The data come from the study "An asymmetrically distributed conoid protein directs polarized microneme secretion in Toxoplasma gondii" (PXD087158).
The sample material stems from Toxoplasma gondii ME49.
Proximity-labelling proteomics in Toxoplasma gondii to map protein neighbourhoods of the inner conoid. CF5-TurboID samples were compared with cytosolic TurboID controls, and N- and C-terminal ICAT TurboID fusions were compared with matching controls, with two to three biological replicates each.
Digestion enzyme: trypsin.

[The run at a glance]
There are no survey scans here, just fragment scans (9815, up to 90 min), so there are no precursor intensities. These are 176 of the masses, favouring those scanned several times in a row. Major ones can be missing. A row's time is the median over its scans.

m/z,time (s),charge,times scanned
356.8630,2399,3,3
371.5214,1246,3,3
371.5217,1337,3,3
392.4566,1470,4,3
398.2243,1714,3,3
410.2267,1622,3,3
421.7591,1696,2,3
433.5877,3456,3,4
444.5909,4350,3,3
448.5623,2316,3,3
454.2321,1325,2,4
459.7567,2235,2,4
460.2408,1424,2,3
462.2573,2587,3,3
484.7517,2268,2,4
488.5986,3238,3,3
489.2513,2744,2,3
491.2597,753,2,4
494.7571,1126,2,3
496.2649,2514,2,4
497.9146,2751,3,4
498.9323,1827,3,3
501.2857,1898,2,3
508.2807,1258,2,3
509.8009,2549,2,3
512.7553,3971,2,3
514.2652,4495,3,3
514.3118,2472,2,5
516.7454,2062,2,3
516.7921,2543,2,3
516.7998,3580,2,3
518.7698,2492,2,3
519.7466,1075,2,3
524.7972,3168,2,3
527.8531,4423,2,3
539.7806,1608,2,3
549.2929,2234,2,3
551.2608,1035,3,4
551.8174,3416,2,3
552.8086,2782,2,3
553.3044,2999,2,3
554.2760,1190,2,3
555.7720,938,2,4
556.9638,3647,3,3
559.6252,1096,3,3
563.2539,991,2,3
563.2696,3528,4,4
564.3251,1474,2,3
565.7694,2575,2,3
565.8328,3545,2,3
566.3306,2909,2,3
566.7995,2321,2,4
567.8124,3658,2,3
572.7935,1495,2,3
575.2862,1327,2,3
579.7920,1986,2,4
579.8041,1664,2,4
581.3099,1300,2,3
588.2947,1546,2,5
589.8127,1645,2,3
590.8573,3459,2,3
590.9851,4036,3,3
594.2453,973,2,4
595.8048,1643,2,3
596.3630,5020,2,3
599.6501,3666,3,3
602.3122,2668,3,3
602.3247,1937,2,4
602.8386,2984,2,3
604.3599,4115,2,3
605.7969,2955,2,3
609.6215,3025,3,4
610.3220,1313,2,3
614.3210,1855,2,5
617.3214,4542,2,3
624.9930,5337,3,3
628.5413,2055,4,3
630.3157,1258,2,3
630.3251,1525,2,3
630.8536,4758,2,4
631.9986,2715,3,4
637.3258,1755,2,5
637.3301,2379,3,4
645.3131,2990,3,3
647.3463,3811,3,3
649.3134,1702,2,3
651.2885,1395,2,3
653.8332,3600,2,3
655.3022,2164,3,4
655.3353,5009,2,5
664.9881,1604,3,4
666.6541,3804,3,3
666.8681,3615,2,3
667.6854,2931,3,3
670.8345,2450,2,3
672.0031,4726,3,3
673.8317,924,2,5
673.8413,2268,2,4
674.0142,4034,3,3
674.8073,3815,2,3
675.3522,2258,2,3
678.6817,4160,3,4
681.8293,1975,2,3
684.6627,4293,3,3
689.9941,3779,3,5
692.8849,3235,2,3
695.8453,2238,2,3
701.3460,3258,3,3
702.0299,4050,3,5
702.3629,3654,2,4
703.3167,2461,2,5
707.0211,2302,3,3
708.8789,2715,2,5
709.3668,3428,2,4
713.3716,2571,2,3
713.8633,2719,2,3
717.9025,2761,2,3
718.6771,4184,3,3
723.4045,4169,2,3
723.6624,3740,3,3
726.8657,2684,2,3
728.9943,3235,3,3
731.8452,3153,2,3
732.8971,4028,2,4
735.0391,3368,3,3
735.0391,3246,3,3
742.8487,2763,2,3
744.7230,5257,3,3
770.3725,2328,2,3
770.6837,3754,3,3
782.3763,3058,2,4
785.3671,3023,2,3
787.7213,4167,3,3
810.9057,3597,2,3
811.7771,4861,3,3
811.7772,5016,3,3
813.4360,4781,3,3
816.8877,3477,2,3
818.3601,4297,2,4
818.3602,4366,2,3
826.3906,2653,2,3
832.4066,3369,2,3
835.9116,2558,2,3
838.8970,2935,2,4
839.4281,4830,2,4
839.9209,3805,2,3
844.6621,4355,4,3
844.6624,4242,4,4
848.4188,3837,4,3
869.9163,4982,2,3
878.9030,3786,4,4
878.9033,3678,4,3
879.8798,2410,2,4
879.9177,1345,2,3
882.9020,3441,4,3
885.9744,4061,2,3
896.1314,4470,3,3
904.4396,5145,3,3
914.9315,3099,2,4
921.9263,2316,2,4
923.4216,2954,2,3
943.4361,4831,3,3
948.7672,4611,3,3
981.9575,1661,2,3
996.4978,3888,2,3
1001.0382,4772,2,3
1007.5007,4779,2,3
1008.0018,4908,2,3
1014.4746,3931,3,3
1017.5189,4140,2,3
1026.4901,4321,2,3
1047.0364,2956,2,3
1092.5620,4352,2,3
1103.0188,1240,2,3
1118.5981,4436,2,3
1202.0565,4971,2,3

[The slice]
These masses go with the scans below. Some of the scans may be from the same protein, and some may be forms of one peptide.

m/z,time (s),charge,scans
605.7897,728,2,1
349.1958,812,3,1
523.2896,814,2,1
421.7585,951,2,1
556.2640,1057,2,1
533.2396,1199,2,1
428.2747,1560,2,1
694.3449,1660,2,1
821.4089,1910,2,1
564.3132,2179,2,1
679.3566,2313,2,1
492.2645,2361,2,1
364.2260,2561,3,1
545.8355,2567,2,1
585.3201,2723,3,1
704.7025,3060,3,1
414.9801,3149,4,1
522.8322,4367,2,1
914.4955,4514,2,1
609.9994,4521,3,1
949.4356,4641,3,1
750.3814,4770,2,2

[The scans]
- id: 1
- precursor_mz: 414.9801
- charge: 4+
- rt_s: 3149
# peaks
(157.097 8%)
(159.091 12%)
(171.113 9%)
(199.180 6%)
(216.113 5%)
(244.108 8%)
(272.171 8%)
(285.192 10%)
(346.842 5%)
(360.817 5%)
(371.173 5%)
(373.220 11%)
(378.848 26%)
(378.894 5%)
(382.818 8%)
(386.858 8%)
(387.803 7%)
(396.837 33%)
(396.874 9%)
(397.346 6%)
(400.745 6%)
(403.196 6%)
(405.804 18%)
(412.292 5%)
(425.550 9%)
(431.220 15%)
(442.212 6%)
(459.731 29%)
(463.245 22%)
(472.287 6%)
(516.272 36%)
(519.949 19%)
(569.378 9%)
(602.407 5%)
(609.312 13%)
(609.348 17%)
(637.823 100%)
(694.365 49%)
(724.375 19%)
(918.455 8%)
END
First choice: VGILGWLGHDHVTPR
Probability correct: 99%
Fragment matches:
637.823: y11²⁺
694.365: y12²⁺
516.272: y9²⁺
459.731: y8²⁺
463.245: y12³⁺
724.375: y6
519.949: y14³⁺
609.348: y5
431.220: y7²⁺
609.312: y10²⁺
159.091: imm W
373.220: y3
425.550: y11³⁺
171.113: internal-GI
272.171: y2
918.455: y8
157.097: b2
244.108: internal-GW
472.287: y4
216.113: internal-GW-CO

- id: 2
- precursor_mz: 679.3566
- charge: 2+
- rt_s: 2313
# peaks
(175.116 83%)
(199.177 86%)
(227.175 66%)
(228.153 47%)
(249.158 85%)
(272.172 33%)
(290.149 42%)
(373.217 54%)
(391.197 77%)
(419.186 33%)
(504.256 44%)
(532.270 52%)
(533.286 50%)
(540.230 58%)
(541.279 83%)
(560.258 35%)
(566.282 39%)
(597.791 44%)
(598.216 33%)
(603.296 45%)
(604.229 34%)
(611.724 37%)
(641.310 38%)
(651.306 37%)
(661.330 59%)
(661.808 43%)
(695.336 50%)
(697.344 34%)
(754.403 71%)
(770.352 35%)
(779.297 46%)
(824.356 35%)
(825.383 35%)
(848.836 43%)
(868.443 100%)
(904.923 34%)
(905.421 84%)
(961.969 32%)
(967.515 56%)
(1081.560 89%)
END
First choice: YINVNHLMPTR
Probability correct: 98%
Fragment matches:
868.443: y7
1081.560: y9
249.158: a2
175.116: y1
541.279: y9²⁺
391.197: b3
754.403: y6
967.515: y8
373.217: y3
532.270: y9-H2O²⁺
504.256: y4

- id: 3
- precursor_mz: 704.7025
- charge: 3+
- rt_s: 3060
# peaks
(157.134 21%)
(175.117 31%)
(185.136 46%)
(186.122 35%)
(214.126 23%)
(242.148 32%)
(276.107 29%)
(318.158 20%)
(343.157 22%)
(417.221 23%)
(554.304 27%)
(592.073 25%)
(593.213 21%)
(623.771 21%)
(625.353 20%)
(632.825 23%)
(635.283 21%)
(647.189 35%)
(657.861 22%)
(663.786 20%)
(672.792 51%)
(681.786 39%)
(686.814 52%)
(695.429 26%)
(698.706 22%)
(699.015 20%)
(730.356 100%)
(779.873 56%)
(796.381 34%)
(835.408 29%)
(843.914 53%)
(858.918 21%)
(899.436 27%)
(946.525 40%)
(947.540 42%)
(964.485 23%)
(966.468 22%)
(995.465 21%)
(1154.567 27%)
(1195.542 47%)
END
First choice: LALQQVSAFSTGLGNAHQNR
Probability correct: 90%
Fragment matches:
730.356: y14²⁺
843.914: y16²⁺
796.381: y7
175.117: y1
835.408: y16-NH3²⁺
899.436: y17-NH3²⁺
1154.567: y11
964.485: y18²⁺
417.221: y3
966.468: y9
698.706: p-H2O³⁺
157.134: a2
699.015: p-NH3³⁺

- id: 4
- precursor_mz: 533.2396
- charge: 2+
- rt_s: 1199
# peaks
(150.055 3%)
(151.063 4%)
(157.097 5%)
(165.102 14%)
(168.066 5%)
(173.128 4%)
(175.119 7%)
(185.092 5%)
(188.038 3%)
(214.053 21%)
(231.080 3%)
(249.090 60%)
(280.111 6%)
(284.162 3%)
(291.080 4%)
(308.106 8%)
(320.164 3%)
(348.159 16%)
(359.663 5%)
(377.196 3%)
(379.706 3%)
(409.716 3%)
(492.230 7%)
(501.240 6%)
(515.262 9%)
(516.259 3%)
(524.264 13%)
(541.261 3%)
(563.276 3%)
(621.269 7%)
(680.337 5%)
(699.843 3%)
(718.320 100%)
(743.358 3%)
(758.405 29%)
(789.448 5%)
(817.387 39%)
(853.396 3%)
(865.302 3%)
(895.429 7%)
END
First choice: TM(ox)VPEDAMR
Probability correct: 99%
Fragment matches:
718.320: y6
249.090: b2
817.387: y7
348.159: b3
175.119: y1
621.269: y5
501.240: p-CH4SO²⁺
359.663: y6²⁺
185.092: b2-CH4SO
284.162: b3-CH4SO
377.196: y3
320.164: a3
231.080: b2-H2O

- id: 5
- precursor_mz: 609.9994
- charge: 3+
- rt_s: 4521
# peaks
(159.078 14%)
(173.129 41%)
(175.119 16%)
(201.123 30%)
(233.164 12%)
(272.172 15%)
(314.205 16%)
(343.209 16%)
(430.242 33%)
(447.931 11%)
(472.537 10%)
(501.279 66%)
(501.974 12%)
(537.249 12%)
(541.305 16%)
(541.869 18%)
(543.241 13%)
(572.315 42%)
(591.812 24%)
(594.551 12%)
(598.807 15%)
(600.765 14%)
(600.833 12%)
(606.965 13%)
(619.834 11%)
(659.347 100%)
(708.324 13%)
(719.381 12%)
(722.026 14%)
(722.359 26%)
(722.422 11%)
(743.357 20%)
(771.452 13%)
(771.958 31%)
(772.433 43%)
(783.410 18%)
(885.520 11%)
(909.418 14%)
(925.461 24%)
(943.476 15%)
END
First choice: SLLNEADISILSAASAPR
Probability correct: 99%
Fragment matches:
659.347: y7
501.279: y5
772.433: y8
572.315: y6
173.129: a2
430.242: y4
201.123: b2
925.461: b9-H2O
743.357: b7
343.209: y3
175.119: y1
314.205: b3
272.172: y2
943.476: b9
159.078: internal-SA
600.833: y12²⁺
885.520: y9

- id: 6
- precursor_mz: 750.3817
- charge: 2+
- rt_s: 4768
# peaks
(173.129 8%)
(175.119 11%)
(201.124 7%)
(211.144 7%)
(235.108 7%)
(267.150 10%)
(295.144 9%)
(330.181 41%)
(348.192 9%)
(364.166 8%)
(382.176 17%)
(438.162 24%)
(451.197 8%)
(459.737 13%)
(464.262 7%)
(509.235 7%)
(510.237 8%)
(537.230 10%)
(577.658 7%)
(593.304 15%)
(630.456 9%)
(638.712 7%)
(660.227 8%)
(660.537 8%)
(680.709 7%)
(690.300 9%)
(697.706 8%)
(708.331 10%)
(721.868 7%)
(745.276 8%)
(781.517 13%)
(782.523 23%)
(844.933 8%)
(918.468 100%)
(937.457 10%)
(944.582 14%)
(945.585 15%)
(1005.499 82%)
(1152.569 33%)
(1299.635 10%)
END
First choice: LSFFSPLDEAAFR
Probability correct: 99%
Fragment matches:
918.468: y8
1005.499: y9
330.181: b3-H2O
1152.569: y10
382.176: internal-SFF
593.304: y5
459.737: y8²⁺
175.119: y1
708.331: y6
267.150: internal-FF-CO
1299.635: y11
295.144: internal-FF
348.192: b3
173.129: a2
364.166: internal-SFF-H2O
464.262: y4
235.108: internal-SF
201.124: b2
211.144: internal-PL

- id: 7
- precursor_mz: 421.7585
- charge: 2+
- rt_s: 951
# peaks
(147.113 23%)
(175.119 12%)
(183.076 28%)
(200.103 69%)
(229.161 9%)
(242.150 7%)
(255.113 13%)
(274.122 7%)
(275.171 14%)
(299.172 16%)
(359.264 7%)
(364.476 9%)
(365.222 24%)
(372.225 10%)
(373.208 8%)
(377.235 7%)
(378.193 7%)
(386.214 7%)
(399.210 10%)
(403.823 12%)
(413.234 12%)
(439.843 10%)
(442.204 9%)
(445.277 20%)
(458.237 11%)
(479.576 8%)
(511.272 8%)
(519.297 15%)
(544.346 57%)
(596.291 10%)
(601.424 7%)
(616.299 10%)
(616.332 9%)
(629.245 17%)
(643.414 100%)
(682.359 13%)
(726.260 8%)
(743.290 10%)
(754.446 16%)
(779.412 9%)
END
First choice: AQVVGLQK
Probability correct: 99%
Fragment matches:
643.414: y6
200.103: b2
544.346: y5
183.076: b2-NH3
147.113: y1
445.277: y4
754.446: y7-NH3
299.172: b3
275.171: y2
242.150: internal-LQ

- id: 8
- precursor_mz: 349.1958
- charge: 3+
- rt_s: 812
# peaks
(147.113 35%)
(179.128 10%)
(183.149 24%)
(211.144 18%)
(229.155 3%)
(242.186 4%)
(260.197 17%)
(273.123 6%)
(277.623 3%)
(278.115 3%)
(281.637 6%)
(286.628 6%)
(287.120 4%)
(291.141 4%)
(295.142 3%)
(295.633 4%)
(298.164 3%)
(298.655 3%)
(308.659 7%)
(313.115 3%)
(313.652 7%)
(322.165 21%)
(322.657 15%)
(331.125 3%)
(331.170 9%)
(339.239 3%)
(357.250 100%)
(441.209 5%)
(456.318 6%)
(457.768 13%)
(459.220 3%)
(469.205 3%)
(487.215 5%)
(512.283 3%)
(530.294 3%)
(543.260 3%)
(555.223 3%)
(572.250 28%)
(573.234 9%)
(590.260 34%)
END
First choice: MKDNTVPLK
Probability correct: 99%
Fragment matches:
357.250: y3
147.113: y1
590.260: b5
572.250: b5-H2O
183.149: internal-PL-CO
211.144: internal-PL
260.197: y2
457.768: y8²⁺
179.128: y3²⁺
573.234: b5-NH3
286.628: b5-H2O²⁺
456.318: y4
295.633: b5²⁺
287.120: b5-NH3²⁺
242.186: y2-H2O
339.239: y3-H2O
331.125: internal-DNT
313.115: internal-DNT-H2O
459.220: internal-KDNT

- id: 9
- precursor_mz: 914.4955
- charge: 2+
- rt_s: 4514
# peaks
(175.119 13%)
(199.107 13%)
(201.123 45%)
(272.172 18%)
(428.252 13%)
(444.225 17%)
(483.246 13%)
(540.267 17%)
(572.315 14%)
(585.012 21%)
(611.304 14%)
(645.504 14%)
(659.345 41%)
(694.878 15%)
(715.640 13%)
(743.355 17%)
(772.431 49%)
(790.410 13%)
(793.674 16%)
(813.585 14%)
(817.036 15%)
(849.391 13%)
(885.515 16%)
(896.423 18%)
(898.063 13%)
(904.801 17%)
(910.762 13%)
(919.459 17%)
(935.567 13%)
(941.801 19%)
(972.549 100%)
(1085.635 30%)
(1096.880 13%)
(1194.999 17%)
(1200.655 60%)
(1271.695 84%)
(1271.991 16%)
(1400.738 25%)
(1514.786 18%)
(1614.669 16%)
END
The same neutral mass as scan 5, in a different charge state and at about the same time. Shared peaks include that scan's b2, b7, y1, y2, y6, y7, y8 and y9.
First choice: SLLNEADISILSAASAPR
Probability correct: 99%
Fragment matches:
972.549: y10
1271.695: y13
1200.655: y12
772.431: y8
201.123: b2
659.345: y7
1085.635: y11
1400.738: y14
272.172: y2
1514.786: y15
540.267: b5-NH3
743.355: b7
885.515: y9
611.304: b6-NH3
572.315: y6
175.119: y1
428.252: b4

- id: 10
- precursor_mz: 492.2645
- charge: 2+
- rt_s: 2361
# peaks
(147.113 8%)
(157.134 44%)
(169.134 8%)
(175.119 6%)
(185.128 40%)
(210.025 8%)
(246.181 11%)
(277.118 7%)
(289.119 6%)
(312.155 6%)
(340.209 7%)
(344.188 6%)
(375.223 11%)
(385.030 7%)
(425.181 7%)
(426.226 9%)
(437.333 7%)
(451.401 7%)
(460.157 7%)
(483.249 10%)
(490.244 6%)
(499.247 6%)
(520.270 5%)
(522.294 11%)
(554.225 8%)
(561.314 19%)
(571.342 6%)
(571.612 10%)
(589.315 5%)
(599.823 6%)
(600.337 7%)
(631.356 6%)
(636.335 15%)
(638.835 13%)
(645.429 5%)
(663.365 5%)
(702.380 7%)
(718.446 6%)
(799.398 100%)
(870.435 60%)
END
First choice: LAYNFEVK
Probability correct: 99%
Fragment matches:
799.398: y6
870.435: y7
157.134: a2
185.128: b2
636.335: y5
522.294: y4
246.181: y2
375.223: y3
554.225: internal-YNFE
147.113: y1
277.118: internal-FE
425.181: internal-YNF

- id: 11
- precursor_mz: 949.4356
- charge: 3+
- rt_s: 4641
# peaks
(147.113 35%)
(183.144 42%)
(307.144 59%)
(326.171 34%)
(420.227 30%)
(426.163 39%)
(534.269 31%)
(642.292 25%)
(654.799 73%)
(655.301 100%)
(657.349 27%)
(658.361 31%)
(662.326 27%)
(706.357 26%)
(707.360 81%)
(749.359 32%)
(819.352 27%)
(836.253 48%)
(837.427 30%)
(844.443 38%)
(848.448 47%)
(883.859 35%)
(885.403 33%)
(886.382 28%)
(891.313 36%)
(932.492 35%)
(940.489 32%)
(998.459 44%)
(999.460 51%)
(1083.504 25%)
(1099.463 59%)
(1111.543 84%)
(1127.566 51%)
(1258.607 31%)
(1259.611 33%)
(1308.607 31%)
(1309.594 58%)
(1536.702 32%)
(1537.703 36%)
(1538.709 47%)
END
First choice: no peptide assigned
Part of the spectrum fits: FIDEHNELLFYDPLDM(ox)SSQNIC(cam)K (3+, m/z 948.77): y1 147.113, y2 307.144, y3 420.227, y4 534.269, b5 642.292, y5 662.326, y6 749.359, b8 998.459, b9 1111.543, b10 1258.607, b12 1536.702

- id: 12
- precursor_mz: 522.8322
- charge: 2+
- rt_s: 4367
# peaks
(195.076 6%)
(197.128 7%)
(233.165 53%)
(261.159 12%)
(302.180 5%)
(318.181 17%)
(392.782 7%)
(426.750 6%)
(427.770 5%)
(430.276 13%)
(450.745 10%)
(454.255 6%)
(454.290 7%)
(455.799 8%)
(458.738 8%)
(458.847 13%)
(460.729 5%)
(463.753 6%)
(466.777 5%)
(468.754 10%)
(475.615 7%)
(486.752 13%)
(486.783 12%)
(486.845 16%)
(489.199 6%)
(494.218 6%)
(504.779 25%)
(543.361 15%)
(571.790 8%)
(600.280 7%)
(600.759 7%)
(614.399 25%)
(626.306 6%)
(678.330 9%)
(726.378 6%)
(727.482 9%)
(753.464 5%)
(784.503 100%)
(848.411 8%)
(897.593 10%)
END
First choice: FLGLALALAR
Probability correct: 99%
Fragment matches:
784.503: y8
233.165: a2
614.399: y6
318.181: b3
543.361: y5
430.276: y4
261.159: b2
897.593: y9
727.482: y7

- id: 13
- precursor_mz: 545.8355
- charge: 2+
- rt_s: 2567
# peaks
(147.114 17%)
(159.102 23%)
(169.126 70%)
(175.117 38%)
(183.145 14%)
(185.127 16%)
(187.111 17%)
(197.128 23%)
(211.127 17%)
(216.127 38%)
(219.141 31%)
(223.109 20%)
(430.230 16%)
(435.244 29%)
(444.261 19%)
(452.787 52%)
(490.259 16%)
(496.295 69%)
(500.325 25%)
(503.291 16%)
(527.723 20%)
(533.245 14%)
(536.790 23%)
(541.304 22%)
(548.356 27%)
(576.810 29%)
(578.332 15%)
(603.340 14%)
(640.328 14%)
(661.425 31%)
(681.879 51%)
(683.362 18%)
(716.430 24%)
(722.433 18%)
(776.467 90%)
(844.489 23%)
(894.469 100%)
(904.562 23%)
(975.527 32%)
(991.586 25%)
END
First choice: VSKDLLFLR
Probability correct: 99%
Fragment matches:
776.467: y6
496.295: y8²⁺
452.787: y7²⁺
175.117: y1
548.356: y4
991.586: y8
904.562: y7
187.111: b2
430.230: b4

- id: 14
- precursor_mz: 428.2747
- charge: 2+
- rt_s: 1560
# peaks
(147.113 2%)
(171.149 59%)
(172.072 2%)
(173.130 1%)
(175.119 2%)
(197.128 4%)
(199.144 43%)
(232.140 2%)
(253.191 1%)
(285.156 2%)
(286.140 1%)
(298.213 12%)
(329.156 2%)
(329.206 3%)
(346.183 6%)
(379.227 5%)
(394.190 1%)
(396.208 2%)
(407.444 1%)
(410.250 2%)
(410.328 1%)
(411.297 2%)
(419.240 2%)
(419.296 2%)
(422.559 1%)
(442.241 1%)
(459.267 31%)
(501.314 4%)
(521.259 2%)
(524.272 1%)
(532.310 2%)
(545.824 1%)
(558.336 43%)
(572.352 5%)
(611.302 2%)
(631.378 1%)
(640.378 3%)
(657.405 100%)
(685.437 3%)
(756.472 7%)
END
First choice: VVVVLNGR
Probability correct: 99%
Fragment matches:
657.405: y6
171.149: a2
199.144: b2
558.336: y5
459.267: y4
298.213: b3
756.472: y7
346.183: y3
640.378: y6-NH3
329.206: y6²⁺
175.119: y1
172.072: internal-NG
329.156: y3-NH3
285.156: internal-LNG
232.140: y2
411.297: internal-VVVL
442.241: y4-NH3

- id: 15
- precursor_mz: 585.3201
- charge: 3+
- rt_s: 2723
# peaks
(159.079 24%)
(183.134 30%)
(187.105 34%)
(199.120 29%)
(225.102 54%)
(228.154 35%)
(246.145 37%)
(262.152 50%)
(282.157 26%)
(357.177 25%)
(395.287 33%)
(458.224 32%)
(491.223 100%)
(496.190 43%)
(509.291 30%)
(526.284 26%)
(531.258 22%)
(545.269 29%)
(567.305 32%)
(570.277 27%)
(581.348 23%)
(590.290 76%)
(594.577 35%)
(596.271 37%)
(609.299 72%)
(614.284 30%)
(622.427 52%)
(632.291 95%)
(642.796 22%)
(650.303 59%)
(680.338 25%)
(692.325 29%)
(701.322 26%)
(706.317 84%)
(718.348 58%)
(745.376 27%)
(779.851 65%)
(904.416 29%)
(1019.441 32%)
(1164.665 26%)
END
First choice: KVPIALLDGEQVNDSR
Probability correct: 90%
Fragment matches:
491.223: y4
590.290: y5
718.348: y6
622.427: b6
262.152: y2
1019.441: y9
904.416: y8
701.322: y6-NH3
1164.665: b11
357.177: internal-EQV

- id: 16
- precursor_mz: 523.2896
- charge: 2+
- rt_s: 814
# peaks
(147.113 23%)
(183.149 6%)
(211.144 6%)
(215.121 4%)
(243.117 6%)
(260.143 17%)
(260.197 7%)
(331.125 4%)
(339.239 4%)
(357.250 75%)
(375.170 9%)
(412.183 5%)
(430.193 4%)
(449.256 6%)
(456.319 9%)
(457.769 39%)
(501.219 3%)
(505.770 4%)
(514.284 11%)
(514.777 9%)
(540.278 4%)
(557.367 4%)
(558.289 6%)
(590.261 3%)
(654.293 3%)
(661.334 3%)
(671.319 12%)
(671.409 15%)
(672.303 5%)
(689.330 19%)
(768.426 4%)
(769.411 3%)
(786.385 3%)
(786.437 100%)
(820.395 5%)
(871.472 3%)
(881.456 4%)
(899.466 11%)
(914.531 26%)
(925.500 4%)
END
Same neutral mass as scan 8, in a different charge state and at about the same time. Recurring here: scan 8's b5, y1, y2, y3, y4 and y8²⁺.
First choice: MKDNTVPLK
Probability correct: 99%
Fragment matches:
786.437: y7
357.250: y3
457.769: y8²⁺
914.531: y8
147.113: y1
689.330: b6
260.143: b2
671.409: y6
671.319: b6-H2O
899.466: b8
514.284: p-H2O²⁺
375.170: b3
514.777: p-NH3²⁺
456.319: y4
260.197: y2
211.144: internal-PL
449.256: y8-NH3²⁺
243.117: b2-NH3
183.149: internal-PL-CO
672.303: b6-NH3
768.426: y7-H2O
557.367: y5
331.125: internal-DNT
881.456: b8-H2O
430.193: internal-DNTV
339.239: y3-H2O
871.472: a8
661.334: a6
769.411: y7-NH3
786.385: b7
590.261: b5

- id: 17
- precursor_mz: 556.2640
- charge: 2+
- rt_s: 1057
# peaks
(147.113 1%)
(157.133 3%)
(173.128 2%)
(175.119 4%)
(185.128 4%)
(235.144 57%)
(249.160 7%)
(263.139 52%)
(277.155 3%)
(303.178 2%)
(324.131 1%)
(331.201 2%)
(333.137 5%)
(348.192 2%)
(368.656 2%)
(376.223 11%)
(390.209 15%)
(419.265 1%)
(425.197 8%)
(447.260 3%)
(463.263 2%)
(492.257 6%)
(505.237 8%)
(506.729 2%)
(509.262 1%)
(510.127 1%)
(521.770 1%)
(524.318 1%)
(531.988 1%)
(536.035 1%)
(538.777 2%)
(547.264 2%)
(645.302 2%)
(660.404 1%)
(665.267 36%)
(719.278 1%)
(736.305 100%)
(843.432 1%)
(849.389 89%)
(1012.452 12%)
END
First choice: C(cam)FSQGVGTGAK
Probability correct: 25%
Other contenders: VFTMGAENSR - 10%
More than one sequence is compatible with the scan.
Fragment matches (top candidate):
736.305: b7
376.223: y4
547.264: p-H2O²⁺
147.113: y1
719.278: b7-NH3

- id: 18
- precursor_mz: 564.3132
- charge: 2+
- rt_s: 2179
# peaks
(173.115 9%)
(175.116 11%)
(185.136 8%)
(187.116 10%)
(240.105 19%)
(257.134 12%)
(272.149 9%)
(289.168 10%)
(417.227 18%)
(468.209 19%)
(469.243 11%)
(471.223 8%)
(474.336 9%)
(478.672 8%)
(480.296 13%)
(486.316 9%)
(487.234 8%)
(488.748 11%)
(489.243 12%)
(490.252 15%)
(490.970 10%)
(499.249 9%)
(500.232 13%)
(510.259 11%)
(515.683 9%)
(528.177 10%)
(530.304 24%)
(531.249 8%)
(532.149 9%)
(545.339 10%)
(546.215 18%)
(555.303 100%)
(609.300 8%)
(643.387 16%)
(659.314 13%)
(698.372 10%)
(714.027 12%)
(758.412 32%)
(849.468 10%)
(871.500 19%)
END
First choice: QQLDLLQNR
Probability correct: 99%
Fragment matches:
555.303: p-H2O²⁺
758.412: y6
530.304: y4
871.500: y7
468.209: b4-NH3
417.227: y3
643.387: y5
175.116: y1

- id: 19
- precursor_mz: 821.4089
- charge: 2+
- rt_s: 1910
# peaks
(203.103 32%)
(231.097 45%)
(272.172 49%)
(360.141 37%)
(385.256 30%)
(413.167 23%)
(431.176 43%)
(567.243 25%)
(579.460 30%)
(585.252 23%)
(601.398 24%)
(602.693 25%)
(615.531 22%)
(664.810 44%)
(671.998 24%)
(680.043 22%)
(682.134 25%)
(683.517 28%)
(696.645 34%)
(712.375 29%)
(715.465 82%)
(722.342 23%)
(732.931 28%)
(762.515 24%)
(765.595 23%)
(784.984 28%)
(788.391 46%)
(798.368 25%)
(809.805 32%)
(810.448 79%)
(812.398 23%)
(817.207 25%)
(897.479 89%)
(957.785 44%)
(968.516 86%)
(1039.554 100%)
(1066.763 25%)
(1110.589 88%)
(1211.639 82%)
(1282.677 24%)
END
First choice: TEEATAAASPQEALPR
Probability correct: 99%
Fragment matches:
1039.554: y10
897.479: y8
1110.589: y11
968.516: y9
1211.639: y12
810.448: y7
272.172: y2
231.097: b2
431.176: b4
360.141: b3
203.103: a2
385.256: y3
1282.677: y13
812.398: p-H2O²⁺
585.252: b6-H2O
413.167: b4-H2O

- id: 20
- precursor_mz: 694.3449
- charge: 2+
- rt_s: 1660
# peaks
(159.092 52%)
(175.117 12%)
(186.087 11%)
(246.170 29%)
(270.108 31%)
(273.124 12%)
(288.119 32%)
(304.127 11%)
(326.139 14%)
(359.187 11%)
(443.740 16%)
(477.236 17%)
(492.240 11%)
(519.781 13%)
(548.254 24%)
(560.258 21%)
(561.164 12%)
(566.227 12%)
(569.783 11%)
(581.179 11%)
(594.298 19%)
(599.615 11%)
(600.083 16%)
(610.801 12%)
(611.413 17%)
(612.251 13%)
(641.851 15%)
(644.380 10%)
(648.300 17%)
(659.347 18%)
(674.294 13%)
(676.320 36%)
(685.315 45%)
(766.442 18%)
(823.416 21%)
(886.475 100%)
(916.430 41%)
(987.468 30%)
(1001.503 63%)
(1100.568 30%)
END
First choice: ASEVDPLQASSQR
Probability correct: 90%
Fragment matches:
886.475: y8
1001.503: y9
288.119: b3
270.108: b3-H2O
1100.568: y10
477.236: y4
443.740: y8²⁺
175.117: y1

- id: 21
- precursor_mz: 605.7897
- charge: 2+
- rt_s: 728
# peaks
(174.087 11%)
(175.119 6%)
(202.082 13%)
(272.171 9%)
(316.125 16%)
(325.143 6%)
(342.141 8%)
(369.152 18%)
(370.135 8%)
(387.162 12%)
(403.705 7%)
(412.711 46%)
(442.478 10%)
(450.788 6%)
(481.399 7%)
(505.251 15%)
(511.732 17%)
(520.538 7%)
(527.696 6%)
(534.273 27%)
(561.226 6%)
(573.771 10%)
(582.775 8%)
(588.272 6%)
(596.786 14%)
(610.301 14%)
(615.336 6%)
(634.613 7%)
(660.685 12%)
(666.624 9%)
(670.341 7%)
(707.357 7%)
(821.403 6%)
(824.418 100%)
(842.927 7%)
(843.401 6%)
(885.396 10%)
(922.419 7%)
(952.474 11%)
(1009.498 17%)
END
First choice: NSGGAPGPFHGGR
Probability correct: 99%
Fragment matches:
824.418: y8
412.711: y8²⁺
369.152: b5-H2O
1009.498: y11
316.125: b4
505.251: y11²⁺
596.786: p-H2O²⁺
202.082: b2
387.162: b5
952.474: y10
174.087: a2
370.135: b5-NH3
670.341: y6
922.419: b10
175.119: y1

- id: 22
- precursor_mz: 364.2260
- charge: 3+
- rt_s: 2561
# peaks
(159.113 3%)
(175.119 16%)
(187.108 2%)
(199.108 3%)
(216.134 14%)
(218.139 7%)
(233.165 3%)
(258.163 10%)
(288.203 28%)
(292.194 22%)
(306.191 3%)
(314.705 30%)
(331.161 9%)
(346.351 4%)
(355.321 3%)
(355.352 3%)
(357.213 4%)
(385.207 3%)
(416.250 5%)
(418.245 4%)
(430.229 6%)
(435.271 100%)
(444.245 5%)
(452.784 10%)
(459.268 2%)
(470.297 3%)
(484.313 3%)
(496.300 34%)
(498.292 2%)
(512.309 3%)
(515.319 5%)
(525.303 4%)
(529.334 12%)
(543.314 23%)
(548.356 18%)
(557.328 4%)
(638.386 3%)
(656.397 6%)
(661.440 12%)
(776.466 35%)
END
Same neutral mass as scan 13, in a different charge state and at about the same time. Recurring here: scan 13's b2, b4, y1, y4, y6, y7²⁺ and y8²⁺.
First choice: VSKDLLFLR
Probability correct: 99%
Fragment matches:
435.271: y3
776.466: y6
496.300: y8²⁺
288.203: y2
543.314: b5
548.356: y4
175.119: y1
216.134: internal-SK
661.440: y5
452.784: y7²⁺
331.161: internal-SKD
218.139: y3²⁺
656.397: b6
430.229: b4
444.245: internal-SKDL
515.319: a5
418.245: y3-NH3
525.303: b5-H2O
357.213: internal-KDL
470.297: internal-KDLL
159.113: a2
638.386: b6-H2O
187.108: b2

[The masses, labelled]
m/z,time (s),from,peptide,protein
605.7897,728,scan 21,NSGGAPGPFHGGR,"Glutathione S-transferase, N-terminal domain-containing protein (S8EVR1)"
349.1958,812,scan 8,MKDNTVPLK,"birA of Escherichia coli, a contaminant"
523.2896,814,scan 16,MKDNTVPLK,"birA of Escherichia coli, a contaminant"
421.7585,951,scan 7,AQVVGLQK,"Phosducin, putative (A0A125YW87)"
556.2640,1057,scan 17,C(cam)FSQGVGTGAK (only a guess),"MCM2/3/5 family protein (S8GB78), if the peptide is right"
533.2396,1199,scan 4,TM(ox)VPEDAMR,Ribosomal protein RPL27 (A0A7J6K221)
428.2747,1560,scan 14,VVVVLNGR,Ribosomal protein RPL27 (A0A7J6K221)
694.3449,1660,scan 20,ASEVDPLQASSQR,"Phosducin, putative (A0A125YW87)"
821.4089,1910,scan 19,TEEATAAASPQEALPR,RED family protein (A0A125YLV9)
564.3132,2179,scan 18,QQLDLLQNR,MCM2/3/5 family protein (S8GB78)
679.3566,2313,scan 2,YINVNHLMPTR,Ribosomal protein RPL27 (A0A7J6K221)
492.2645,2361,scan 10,LAYNFEVK,RED family protein (A0A125YLV9)
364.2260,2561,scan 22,VSKDLLFLR,Ribosomal protein RPL27 (A0A7J6K221)
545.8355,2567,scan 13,VSKDLLFLR,Ribosomal protein RPL27 (A0A7J6K221)
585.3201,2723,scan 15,KVPIALLDGEQVNDSR,"Glutathione S-transferase, N-terminal domain-containing protein (S8EVR1)"
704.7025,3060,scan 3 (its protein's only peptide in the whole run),LALQQVSAFSTGLGNAHQNR,WW domain binding protein 11 (S8EYD9) (rests on one peptide)
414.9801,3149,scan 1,VGILGWLGHDHVTPR,MCM2/3/5 family protein (S8GB78)
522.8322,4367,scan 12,FLGLALALAR,UBA/TS-N domain-containing protein (S8F601)
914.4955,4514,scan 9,SLLNEADISILSAASAPR,RED family protein (A0A125YLV9)
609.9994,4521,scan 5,SLLNEADISILSAASAPR,RED family protein (A0A125YLV9)
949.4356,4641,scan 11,unknown,-
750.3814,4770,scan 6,LSFFSPLDEAAFR,UBA/TS-N domain-containing protein (S8F601)

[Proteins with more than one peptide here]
- Scans 1 and 18: 2 peptides of MCM2/3/5 family protein (TGME49_216730, S8GB78). These scans cover residues 127-135 and 223-237 of its 1028 residues. Scan 17 may belong here too.
- Scans 2, 4, 13, 14 and 22: 4 peptides of Ribosomal protein RPL27 (TGRH88_068330, A0A7J6K221). These scans cover residues 10-17, 73-83, 94-102 and 133-141 of its 146 residues.
- Scans 5, 9, 10 and 19: 3 peptides of RED family protein (TGME49_249360, A0A125YLV9). These scans cover residues 10-27, 230-237 and 362-377 of its 586 residues.
- Scans 6 and 12: 2 peptides of UBA/TS-N domain-containing protein (TGME49_232180, S8F601). These scans cover residues 1392-1404 and 1803-1812 of its 1874 residues.
- Scans 7 and 20: 2 peptides of Phosducin, putative (TGME49_246100, A0A125YW87). These scans cover residues 107-119 and 219-226 of its 318 residues.
- Scans 15 and 21: 2 peptides of Glutathione S-transferase, N-terminal domain-containing protein (TGME49_249630, S8EVR1). These scans cover residues 249-264 and 380-392 of its 438 residues.